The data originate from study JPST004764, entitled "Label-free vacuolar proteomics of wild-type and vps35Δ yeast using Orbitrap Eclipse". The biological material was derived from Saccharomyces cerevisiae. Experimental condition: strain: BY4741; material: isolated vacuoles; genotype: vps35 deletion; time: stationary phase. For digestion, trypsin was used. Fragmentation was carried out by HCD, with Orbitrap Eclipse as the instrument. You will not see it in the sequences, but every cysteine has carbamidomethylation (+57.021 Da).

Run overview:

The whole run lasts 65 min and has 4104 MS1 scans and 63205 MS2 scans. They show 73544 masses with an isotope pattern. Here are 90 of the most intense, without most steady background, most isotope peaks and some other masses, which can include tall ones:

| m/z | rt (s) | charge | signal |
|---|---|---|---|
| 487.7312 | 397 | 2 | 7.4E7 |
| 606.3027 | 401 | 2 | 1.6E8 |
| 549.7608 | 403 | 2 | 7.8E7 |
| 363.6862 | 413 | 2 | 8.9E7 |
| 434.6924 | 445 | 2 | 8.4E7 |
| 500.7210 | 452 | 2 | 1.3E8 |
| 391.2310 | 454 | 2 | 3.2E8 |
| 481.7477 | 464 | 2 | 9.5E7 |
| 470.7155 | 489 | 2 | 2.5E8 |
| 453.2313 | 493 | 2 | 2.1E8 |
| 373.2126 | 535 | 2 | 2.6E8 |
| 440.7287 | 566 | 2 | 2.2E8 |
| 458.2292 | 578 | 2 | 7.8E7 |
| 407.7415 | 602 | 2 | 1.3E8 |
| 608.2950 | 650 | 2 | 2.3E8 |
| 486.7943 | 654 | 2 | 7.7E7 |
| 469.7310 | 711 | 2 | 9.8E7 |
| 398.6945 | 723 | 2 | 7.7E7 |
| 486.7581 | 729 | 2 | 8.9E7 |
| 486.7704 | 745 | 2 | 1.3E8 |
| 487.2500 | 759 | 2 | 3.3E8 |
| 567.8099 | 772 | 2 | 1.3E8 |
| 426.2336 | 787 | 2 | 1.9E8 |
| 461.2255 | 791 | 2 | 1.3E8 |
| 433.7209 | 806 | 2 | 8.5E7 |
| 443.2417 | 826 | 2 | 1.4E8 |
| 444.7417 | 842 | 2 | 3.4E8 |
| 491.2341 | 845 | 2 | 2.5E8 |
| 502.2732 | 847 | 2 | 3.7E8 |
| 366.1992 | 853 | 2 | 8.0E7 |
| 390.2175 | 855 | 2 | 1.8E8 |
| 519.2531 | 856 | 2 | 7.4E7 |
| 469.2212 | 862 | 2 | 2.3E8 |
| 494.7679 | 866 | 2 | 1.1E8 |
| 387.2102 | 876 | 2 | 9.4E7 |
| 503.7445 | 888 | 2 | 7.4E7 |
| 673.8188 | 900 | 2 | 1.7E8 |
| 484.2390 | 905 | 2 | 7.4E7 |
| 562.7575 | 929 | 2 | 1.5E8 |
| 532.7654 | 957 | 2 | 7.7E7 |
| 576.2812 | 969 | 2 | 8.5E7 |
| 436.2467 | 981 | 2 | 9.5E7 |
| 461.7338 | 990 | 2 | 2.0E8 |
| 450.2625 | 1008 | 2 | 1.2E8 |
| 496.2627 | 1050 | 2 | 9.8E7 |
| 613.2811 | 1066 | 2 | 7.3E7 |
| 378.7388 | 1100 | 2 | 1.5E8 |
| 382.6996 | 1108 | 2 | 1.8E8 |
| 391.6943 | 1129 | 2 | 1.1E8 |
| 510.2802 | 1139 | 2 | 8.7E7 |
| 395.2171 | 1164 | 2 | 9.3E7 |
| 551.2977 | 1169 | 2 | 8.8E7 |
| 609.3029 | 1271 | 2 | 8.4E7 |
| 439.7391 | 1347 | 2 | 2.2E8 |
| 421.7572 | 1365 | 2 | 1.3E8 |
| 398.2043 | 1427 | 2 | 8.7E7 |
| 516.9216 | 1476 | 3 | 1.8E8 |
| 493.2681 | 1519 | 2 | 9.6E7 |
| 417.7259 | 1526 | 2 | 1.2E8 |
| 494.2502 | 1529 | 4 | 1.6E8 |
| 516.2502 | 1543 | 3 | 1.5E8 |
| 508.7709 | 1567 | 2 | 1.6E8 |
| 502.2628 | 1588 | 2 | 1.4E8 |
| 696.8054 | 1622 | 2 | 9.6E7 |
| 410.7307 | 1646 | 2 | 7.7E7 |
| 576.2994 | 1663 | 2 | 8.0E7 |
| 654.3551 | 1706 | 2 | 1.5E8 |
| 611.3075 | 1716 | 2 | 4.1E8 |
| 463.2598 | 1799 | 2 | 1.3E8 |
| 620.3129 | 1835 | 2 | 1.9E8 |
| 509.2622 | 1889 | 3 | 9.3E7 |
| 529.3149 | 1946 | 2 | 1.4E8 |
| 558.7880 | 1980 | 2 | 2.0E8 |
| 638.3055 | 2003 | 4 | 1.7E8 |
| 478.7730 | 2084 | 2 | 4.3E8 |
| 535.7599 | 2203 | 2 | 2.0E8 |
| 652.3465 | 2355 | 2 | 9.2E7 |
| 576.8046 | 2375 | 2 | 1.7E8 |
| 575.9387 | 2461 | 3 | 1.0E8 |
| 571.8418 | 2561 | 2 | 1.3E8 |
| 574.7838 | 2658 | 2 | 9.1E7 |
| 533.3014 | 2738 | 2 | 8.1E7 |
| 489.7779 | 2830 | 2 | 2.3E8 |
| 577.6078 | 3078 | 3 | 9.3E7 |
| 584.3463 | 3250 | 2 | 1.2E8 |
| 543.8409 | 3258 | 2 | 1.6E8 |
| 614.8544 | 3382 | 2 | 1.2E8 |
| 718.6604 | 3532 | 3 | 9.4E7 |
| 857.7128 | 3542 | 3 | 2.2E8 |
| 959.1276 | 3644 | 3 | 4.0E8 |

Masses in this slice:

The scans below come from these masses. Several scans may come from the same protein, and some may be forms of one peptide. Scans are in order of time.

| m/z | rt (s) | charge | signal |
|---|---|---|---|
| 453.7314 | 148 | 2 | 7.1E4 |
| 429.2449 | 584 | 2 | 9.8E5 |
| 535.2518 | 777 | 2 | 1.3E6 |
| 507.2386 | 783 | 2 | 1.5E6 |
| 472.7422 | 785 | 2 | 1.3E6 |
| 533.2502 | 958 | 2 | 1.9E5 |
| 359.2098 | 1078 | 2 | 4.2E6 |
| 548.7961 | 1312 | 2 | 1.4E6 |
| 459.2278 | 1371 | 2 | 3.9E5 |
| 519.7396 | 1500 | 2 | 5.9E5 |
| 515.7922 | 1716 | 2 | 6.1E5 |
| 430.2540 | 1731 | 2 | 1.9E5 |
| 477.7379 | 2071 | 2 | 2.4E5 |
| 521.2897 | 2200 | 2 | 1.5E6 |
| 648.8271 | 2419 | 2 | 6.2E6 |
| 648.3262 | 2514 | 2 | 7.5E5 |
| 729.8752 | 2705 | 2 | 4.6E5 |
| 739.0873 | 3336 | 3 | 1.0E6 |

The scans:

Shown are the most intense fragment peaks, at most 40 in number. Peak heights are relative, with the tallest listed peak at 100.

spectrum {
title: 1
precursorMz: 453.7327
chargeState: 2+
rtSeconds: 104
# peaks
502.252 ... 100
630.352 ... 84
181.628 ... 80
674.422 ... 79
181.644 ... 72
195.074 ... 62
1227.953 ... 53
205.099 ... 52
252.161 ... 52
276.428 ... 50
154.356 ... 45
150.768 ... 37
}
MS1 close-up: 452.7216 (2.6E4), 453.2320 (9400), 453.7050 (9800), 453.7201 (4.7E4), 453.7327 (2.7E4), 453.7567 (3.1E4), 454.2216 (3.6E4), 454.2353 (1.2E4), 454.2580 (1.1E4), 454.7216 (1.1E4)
Interpretation: FEKPEEK
Match probability: 0.65
Protein: Signal transduction protein MDG1 (MDG1, P53885), if the peptide is right
Assignments: {"502.252": "y4", "630.352": "y5"}

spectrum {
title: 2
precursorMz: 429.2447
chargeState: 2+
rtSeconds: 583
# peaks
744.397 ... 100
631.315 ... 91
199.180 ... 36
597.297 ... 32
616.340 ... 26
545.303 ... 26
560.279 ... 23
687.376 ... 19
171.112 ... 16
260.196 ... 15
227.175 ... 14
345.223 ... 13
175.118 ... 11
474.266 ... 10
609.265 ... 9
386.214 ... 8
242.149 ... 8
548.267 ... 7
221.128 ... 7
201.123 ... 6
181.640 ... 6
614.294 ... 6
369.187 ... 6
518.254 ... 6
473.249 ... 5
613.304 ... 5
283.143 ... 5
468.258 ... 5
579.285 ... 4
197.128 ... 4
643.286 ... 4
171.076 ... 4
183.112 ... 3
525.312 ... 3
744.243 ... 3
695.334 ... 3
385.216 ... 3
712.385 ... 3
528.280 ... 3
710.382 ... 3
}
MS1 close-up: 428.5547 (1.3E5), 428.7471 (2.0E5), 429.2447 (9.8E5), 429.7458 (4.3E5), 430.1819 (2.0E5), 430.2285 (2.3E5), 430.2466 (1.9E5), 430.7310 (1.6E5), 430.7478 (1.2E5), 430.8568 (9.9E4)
Interpretation: ILASSPNR
Match probability: 0.99
Protein: Prohibitin-2 (PHB2, P50085)
Assignments: {"175.118": "y1", "386.214": "y3", "473.249": "y4", "560.279": "y5", "631.315": "y6", "744.397": "y7", "227.175": "b2", "369.187": "y3-NH3", "613.304": "y6-H2O", "614.294": "y6-NH3", "199.180": "a2"}

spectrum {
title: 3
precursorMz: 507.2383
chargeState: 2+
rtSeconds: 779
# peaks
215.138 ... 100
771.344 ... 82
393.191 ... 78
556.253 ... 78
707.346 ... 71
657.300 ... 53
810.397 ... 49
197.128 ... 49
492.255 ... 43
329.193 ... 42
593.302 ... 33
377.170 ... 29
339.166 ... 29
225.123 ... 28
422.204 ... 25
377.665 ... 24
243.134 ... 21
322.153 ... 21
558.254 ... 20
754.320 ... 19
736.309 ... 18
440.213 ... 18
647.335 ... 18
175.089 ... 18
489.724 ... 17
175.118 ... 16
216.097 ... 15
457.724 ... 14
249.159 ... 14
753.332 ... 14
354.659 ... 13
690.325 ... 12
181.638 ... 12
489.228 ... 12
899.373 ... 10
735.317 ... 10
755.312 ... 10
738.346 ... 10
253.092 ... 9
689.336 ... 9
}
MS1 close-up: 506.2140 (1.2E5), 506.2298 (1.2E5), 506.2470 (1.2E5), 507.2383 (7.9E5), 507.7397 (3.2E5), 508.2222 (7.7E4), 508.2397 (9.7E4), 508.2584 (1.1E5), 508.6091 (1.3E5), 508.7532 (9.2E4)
Interpretation: ELNTYAM(+15.99)R
Match probability: 0.99
Protein: Nucleolar protein 58 (NOP58, Q12499)
Assignments: {"175.118": "y1", "322.153": "y2", "393.191": "y3", "556.253": "y4", "657.300": "y5", "771.344": "y6", "243.134": "b2", "329.193": "y3-CH4SO", "492.255": "y4-CH4SO", "593.302": "y5-CH4SO", "707.346": "y6-CH4SO", "753.332": "y6-H2O", "754.320": "y6-NH3", "377.170": "y6-H2O++", "377.665": "y6-NH3++", "225.123": "b2-H2O", "339.166": "b3-H2O", "440.213": "b4-H2O", "215.138": "a2", "216.097": "int NT"}

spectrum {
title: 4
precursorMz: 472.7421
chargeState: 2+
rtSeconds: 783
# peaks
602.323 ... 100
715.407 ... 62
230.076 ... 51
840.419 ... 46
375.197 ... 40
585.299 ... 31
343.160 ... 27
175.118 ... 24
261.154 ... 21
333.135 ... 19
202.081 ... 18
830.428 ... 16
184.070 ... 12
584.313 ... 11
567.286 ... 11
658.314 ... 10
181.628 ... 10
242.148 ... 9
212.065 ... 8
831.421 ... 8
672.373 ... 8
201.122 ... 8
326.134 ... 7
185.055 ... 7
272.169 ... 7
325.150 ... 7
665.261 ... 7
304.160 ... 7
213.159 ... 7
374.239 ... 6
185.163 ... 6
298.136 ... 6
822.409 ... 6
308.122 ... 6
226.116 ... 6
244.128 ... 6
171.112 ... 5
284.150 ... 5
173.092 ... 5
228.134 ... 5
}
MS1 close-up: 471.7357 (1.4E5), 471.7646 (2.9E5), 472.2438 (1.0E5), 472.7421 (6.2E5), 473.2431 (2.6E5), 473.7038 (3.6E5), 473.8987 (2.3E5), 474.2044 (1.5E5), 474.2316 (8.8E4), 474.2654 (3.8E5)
Interpretation: NDLQVAER
Match probability: 0.99
Protein: Transcription factor tau 131 kDa subunit (TFC4, P33339)
Assignments: {"175.118": "y1", "304.160": "y2", "375.197": "y3", "602.323": "y5", "715.407": "y6", "830.428": "y7", "230.076": "b2", "343.160": "b3", "584.313": "y5-H2O", "585.299": "y5-NH3", "212.065": "b2-H2O", "325.150": "b3-H2O", "326.134": "b3-NH3", "202.081": "a2", "171.112": "int VA", "228.134": "int QV", "242.148": "int LQ"}

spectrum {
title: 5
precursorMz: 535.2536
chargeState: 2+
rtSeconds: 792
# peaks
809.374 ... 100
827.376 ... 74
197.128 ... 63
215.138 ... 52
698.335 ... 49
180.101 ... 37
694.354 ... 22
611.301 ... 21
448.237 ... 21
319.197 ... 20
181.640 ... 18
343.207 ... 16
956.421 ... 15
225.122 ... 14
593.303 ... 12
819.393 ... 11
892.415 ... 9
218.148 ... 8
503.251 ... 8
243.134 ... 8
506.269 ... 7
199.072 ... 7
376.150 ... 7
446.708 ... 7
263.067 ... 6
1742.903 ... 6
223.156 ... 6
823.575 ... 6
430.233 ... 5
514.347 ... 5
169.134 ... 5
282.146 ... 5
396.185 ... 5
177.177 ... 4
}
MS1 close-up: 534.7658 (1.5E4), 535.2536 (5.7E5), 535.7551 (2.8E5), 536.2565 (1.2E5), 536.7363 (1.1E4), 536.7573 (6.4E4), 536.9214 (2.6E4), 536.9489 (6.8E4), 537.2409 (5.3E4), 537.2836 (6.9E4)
Interpretation: EIESYETAK
Match probability: 0.99
Protein: Transcription factor tau 131 kDa subunit (TFC4, P33339)
Assignments: {"218.148": "y2", "319.197": "y3", "448.237": "y4", "611.301": "y5", "698.335": "y6", "827.376": "y7", "243.134": "b2", "430.233": "y4-H2O", "809.374": "y7-H2O", "225.122": "b2-H2O", "215.138": "a2"}

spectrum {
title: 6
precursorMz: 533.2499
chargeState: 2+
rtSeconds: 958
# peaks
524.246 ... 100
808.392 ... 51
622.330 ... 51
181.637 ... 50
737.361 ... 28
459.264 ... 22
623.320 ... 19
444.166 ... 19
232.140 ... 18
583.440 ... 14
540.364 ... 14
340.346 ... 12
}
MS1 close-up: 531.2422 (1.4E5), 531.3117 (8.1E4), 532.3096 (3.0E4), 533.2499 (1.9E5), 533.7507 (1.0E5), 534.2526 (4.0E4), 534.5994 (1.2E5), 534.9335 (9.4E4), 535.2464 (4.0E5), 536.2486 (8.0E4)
Interpretation: QEADYNLGR
Match probability: 0.99
Protein: Transcription factor tau 131 kDa subunit (TFC4, P33339)
Assignments: {"232.140": "y2", "459.264": "y4", "622.330": "y5", "737.361": "y6", "808.392": "y7", "444.166": "b4", "524.246": "prec-H2O++"}

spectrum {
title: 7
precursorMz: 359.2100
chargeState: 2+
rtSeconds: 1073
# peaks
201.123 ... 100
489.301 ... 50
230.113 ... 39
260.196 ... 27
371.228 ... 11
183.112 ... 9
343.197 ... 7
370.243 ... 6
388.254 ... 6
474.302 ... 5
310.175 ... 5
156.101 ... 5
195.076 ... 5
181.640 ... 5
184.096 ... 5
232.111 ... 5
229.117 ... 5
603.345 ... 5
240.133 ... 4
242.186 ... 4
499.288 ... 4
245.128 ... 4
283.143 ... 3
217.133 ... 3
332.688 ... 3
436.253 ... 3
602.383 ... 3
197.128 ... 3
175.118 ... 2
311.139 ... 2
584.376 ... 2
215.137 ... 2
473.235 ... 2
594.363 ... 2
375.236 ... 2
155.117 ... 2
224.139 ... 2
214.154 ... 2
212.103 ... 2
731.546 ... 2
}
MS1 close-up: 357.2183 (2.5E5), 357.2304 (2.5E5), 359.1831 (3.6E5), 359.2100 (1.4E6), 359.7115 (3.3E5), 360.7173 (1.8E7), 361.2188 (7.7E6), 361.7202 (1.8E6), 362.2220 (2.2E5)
Interpretation: no reliable match

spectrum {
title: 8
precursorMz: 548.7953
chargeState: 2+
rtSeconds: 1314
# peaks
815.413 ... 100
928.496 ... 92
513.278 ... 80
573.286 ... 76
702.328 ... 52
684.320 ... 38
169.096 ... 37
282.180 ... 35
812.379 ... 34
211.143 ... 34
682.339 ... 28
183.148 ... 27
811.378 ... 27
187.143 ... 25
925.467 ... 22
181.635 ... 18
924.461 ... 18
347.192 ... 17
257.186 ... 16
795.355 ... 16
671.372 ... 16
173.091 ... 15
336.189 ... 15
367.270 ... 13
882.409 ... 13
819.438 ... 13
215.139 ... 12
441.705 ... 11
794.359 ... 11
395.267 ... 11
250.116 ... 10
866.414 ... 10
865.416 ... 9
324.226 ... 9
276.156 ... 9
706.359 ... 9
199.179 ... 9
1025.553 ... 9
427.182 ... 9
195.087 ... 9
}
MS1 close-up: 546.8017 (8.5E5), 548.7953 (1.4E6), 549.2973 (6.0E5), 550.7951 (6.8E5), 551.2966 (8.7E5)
Interpretation: APLIEPEAEK
Match probability: 0.99
Protein: Signal transduction protein MDG1 (MDG1, P53885)
Assignments: {"276.156": "y2", "347.192": "y3", "573.286": "y5", "702.328": "y6", "815.413": "y7", "928.496": "y8", "1025.553": "y9", "513.278": "y9++", "169.096": "b2", "282.180": "b3", "395.267": "b4", "684.320": "y6-H2O", "367.270": "a4", "183.148": "int PL-CO", "211.143": "int PL", "324.226": "int PLI", "427.182": "int EPEA"}

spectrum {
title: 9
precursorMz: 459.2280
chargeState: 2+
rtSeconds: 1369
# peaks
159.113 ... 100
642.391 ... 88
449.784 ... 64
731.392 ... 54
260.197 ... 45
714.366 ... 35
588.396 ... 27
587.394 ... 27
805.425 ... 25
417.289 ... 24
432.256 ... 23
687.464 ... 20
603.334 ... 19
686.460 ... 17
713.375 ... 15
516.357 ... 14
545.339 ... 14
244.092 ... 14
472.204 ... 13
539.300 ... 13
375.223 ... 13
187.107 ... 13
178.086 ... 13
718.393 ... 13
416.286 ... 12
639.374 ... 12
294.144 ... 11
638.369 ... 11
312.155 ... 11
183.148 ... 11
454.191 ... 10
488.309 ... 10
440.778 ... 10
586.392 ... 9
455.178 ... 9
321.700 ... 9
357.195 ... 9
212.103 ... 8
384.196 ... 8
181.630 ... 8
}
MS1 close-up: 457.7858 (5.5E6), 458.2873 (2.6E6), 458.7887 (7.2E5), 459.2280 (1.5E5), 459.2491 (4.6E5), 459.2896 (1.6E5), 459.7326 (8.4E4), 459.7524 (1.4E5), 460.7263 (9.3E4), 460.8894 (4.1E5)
Interpretation: DCPISGLR
Match probability: 0.90
Protein: Putative oxidoreductase TDA3 (TDA3, P38758)
Assignments: {"432.256": "y4", "545.339": "y5", "642.391": "y6", "321.700": "y6++"}

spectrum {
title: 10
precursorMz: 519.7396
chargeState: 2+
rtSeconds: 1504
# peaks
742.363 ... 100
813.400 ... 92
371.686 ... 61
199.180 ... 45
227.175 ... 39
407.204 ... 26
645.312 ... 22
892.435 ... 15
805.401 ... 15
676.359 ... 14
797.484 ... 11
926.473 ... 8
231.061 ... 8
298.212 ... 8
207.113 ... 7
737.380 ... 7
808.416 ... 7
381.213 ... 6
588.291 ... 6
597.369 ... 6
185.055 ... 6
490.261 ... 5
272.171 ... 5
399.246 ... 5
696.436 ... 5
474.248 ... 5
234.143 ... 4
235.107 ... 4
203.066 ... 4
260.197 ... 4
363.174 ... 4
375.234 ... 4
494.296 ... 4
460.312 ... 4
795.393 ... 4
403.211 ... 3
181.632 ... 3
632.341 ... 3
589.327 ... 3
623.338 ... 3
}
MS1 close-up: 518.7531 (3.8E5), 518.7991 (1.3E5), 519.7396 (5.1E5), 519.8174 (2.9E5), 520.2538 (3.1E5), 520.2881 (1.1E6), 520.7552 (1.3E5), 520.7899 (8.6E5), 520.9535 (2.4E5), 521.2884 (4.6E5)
Interpretation: DDANEIFSK
Match probability: 0.90
Protein: Saccharopine dehydrogenase [NADP(+), L-glutamate-forming] (LYS9, P38999)
Assignments: {"234.143": "y2", "381.213": "y3", "494.296": "y4", "623.338": "y5", "737.380": "y6", "808.416": "y7", "231.061": "b2", "203.066": "a2"}

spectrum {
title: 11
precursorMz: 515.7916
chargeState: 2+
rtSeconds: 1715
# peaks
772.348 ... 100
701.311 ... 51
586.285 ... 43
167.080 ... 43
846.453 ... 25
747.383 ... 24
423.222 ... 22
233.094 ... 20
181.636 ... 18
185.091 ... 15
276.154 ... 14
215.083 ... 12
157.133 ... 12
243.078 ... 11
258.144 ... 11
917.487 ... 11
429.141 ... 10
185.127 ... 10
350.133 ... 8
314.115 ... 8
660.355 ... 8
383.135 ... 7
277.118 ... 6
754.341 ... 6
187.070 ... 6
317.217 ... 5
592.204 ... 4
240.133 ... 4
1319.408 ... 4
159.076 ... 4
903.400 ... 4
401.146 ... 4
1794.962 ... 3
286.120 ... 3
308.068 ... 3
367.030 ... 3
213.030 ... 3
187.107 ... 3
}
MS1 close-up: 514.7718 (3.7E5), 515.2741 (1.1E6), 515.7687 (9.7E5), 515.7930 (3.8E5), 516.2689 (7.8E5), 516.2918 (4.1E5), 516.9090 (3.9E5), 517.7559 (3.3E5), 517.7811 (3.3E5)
Interpretation: LAVSEVDGIK
Match probability: 0.99
Protein: Transcription factor tau 131 kDa subunit (TFC4, P33339)
Assignments: {"317.217": "y3", "660.355": "y6", "747.383": "y7", "846.453": "y8", "917.487": "y9", "185.127": "b2", "157.133": "a2"}
Looks chimeric with: EMADYFEK (2+), giving y2 276.154, y3 423.222, y4 586.285, y5 701.311, y6 772.348

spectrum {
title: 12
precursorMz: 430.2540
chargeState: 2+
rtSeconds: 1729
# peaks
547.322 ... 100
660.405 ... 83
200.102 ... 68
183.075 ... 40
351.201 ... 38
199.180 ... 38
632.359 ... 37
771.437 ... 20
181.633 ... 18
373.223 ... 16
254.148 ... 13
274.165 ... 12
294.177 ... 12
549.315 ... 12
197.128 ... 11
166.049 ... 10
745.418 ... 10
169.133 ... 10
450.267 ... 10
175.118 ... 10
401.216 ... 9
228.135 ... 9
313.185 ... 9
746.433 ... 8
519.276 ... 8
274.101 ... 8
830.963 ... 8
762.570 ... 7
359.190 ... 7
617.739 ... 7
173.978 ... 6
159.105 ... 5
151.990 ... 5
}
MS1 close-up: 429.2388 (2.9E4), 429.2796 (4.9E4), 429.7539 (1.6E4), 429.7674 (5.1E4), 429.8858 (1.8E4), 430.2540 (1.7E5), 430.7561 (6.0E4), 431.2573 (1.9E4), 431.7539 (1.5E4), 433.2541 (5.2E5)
Interpretation: AQLPVGFK
Match probability: 0.99
Protein: Ubiquitin carboxyl-terminal hydrolase 6 (UBP6, P43593)
Assignments: {"294.177": "y2", "351.201": "y3", "450.267": "y4", "547.322": "y5", "274.165": "y5++", "660.405": "y6", "200.102": "b2", "313.185": "b3", "771.437": "y7-NH3", "183.075": "b2-NH3", "169.133": "int PV-CO", "197.128": "int PV", "254.148": "int PVG", "401.216": "int PVGF"}

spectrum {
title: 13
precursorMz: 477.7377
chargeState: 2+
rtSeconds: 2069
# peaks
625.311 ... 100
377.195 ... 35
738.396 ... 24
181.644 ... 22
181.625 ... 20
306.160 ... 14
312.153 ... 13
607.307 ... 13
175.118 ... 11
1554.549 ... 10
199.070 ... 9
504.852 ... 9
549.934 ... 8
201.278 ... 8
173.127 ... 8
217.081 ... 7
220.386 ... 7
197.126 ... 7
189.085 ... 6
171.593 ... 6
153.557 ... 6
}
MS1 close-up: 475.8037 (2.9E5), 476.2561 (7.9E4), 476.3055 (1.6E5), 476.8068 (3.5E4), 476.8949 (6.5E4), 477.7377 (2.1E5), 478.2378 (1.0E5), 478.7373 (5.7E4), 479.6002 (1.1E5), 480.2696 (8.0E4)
Interpretation: ESLFTAMR
Match probability: 0.99
Protein: Cytochrome B pre-mRNA-processing protein 6 (CBP6, P07253)
Assignments: {"175.118": "y1", "306.160": "y2", "377.195": "y3", "625.311": "y5", "738.396": "y6", "217.081": "b2", "607.307": "y5-H2O", "199.070": "b2-H2O", "312.153": "b3-H2O", "189.085": "a2"}

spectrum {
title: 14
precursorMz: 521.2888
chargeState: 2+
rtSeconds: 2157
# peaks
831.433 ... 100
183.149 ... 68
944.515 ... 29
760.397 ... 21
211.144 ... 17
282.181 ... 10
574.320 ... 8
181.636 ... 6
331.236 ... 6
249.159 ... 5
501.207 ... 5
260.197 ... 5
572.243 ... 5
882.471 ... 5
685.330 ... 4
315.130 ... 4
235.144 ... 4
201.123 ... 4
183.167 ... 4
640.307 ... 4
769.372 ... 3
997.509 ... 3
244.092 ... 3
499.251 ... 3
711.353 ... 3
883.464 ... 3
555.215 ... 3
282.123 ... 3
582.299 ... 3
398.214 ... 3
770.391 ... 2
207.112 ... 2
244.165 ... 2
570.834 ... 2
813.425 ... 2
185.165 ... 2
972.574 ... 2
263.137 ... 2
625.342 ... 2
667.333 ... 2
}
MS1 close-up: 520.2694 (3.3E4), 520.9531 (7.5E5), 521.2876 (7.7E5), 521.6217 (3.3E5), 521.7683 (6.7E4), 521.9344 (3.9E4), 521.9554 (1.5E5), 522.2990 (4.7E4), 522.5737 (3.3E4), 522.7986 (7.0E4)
Interpretation: PIAWNEALK
Match probability: 0.99
Protein: Saccharopine dehydrogenase [NADP(+), L-glutamate-forming] (LYS9, P38999)
Assignments: {"260.197": "y2", "331.236": "y3", "574.320": "y5", "760.397": "y6", "831.433": "y7", "944.515": "y8", "211.144": "b2", "282.181": "b3", "582.299": "b5", "711.353": "b6", "813.425": "y7-H2O", "183.149": "a2", "244.092": "int NE", "315.130": "int NEA", "501.207": "int AWNE"}

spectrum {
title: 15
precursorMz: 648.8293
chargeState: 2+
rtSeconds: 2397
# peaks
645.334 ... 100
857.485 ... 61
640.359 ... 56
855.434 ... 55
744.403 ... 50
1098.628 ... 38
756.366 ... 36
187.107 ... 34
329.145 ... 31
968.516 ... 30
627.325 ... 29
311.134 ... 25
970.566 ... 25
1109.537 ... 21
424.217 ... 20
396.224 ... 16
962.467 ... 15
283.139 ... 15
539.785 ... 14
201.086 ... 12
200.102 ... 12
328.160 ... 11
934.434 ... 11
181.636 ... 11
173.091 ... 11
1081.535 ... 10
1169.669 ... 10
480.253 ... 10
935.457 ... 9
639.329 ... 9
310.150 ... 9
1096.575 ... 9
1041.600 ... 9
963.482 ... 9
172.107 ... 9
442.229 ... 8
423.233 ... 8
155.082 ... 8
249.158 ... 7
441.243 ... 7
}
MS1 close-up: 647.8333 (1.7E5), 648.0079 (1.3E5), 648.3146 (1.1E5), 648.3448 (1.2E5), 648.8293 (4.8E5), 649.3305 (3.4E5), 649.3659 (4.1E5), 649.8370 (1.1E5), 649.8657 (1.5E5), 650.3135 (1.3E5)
Interpretation: AEQIVEFAAYR
Match probability: 0.99
Protein: Nucleolar protein 58 (NOP58, Q12499)
Assignments: {"480.253": "y4", "627.325": "y5", "756.366": "y6", "855.434": "y7", "968.516": "y8", "1096.575": "y9", "201.086": "b2", "329.145": "b3", "442.229": "b4", "539.785": "y9-H2O++", "311.134": "b3-H2O", "424.217": "b4-H2O", "173.091": "a2"}

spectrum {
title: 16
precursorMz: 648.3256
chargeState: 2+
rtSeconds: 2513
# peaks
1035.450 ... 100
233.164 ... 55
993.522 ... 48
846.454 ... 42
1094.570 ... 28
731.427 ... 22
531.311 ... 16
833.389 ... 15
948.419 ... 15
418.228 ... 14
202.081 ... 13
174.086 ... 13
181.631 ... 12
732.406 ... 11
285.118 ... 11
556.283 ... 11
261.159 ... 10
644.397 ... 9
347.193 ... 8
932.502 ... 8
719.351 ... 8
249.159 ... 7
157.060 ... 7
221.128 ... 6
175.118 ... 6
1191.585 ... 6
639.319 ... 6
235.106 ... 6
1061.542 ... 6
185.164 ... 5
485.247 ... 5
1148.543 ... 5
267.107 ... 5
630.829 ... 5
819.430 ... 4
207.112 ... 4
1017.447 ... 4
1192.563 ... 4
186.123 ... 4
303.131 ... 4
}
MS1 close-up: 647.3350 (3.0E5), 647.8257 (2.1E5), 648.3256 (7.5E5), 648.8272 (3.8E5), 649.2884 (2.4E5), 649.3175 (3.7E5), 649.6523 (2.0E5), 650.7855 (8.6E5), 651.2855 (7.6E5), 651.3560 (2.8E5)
Interpretation: NSTFDSLLAAEK
Match probability: 0.99
Protein: Transcription factor tau 131 kDa subunit (TFC4, P33339)
Assignments: {"347.193": "y3", "418.228": "y4", "531.311": "y5", "644.397": "y6", "731.427": "y7", "846.454": "y8", "993.522": "y9", "1094.570": "y10", "202.081": "b2", "303.131": "b3", "285.118": "b3-H2O", "174.086": "a2", "639.319": "prec-H2O++"}

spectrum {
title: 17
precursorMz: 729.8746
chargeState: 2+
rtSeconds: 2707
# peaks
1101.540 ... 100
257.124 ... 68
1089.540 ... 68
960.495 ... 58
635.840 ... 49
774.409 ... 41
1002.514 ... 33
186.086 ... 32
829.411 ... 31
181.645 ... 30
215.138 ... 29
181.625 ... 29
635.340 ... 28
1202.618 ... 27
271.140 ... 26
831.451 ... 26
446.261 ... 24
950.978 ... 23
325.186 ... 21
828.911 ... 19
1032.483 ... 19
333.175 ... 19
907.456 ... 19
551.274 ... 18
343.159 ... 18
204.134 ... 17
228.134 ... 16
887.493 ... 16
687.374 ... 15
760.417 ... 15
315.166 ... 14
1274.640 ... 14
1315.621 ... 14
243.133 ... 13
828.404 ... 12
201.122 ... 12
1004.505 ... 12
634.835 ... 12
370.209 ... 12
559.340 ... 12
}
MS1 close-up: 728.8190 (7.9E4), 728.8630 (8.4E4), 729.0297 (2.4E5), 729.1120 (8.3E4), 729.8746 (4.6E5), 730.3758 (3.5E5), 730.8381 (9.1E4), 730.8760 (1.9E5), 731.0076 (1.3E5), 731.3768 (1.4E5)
Interpretation: ANALEEANSIIEGK
Match probability: 0.99
Protein: Nucleolar protein 58 (NOP58, Q12499)
Assignments: {"204.134": "y2", "333.175": "y3", "446.261": "y4", "559.340": "y5", "760.417": "y7", "831.451": "y8", "960.495": "y9", "1089.540": "y10", "1202.618": "y11", "186.086": "b2", "257.124": "b3", "370.209": "b4", "315.166": "y3-H2O"}

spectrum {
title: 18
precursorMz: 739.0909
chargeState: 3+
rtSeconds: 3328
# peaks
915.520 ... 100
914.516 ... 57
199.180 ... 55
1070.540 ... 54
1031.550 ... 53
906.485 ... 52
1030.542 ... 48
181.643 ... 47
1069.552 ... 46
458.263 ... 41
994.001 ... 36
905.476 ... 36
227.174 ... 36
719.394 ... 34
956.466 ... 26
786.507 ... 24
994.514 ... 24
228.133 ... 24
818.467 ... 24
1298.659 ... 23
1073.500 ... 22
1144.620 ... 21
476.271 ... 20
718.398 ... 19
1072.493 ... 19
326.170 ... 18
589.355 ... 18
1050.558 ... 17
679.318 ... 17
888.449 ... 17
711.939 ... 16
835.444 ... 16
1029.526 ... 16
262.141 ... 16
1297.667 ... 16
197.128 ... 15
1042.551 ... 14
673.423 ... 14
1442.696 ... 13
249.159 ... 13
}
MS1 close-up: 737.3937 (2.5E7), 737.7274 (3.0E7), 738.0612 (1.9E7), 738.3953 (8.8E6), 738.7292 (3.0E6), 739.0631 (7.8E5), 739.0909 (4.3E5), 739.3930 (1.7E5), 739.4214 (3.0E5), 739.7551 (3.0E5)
Interpretation: no reliable match

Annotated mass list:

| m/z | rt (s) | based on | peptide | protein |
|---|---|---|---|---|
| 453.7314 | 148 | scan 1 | FEKPEEK (uncertain) | MDG1, if the peptide is right |
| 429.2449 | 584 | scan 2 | ILASSPNR | PHB2 |
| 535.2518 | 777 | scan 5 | EIESYETAK | TFC4 |
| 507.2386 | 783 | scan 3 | ELNTYAM(+15.99)R | NOP58 |
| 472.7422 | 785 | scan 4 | NDLQVAER | TFC4 |
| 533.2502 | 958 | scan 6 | QEADYNLGR | TFC4 |
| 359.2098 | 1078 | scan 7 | unassigned | - |
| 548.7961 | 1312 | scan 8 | APLIEPEAEK | MDG1 |
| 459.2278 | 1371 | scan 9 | DCPISGLR | TDA3 |
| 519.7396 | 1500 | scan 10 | DDANEIFSK | LYS9 |
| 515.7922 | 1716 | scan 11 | LAVSEVDGIK | TFC4 |
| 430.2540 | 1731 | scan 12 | AQLPVGFK | UBP6 |
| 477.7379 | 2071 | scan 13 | ESLFTAMR | CBP6 |
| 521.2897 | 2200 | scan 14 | PIAWNEALK | LYS9 |
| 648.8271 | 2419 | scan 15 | AEQIVEFAAYR | NOP58 |
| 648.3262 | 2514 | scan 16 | NSTFDSLLAAEK | TFC4 |
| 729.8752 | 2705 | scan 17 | ANALEEANSIIEGK | NOP58 |
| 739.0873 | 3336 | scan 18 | unassigned | - |

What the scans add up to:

- Scans 3, 15 and 17: 3 peptides of Nucleolar protein 58 (NOP58, Q12499). These scans cover residues 54-67, 176-183 and 259-269 of its 511 residues.
- Scans 4, 5, 6, 11 and 16: 5 peptides of Transcription factor tau 131 kDa subunit (TFC4, P33339). These scans cover residues 142-149, 370-379, 413-424, 514-522 and 959-967 of its 1025 residues.
- Scans 10 and 14: 2 peptides of Saccharopine dehydrogenase [NADP(+), L-glutamate-forming] (LYS9, P38999). These scans cover residues 265-282 of its 446 residues.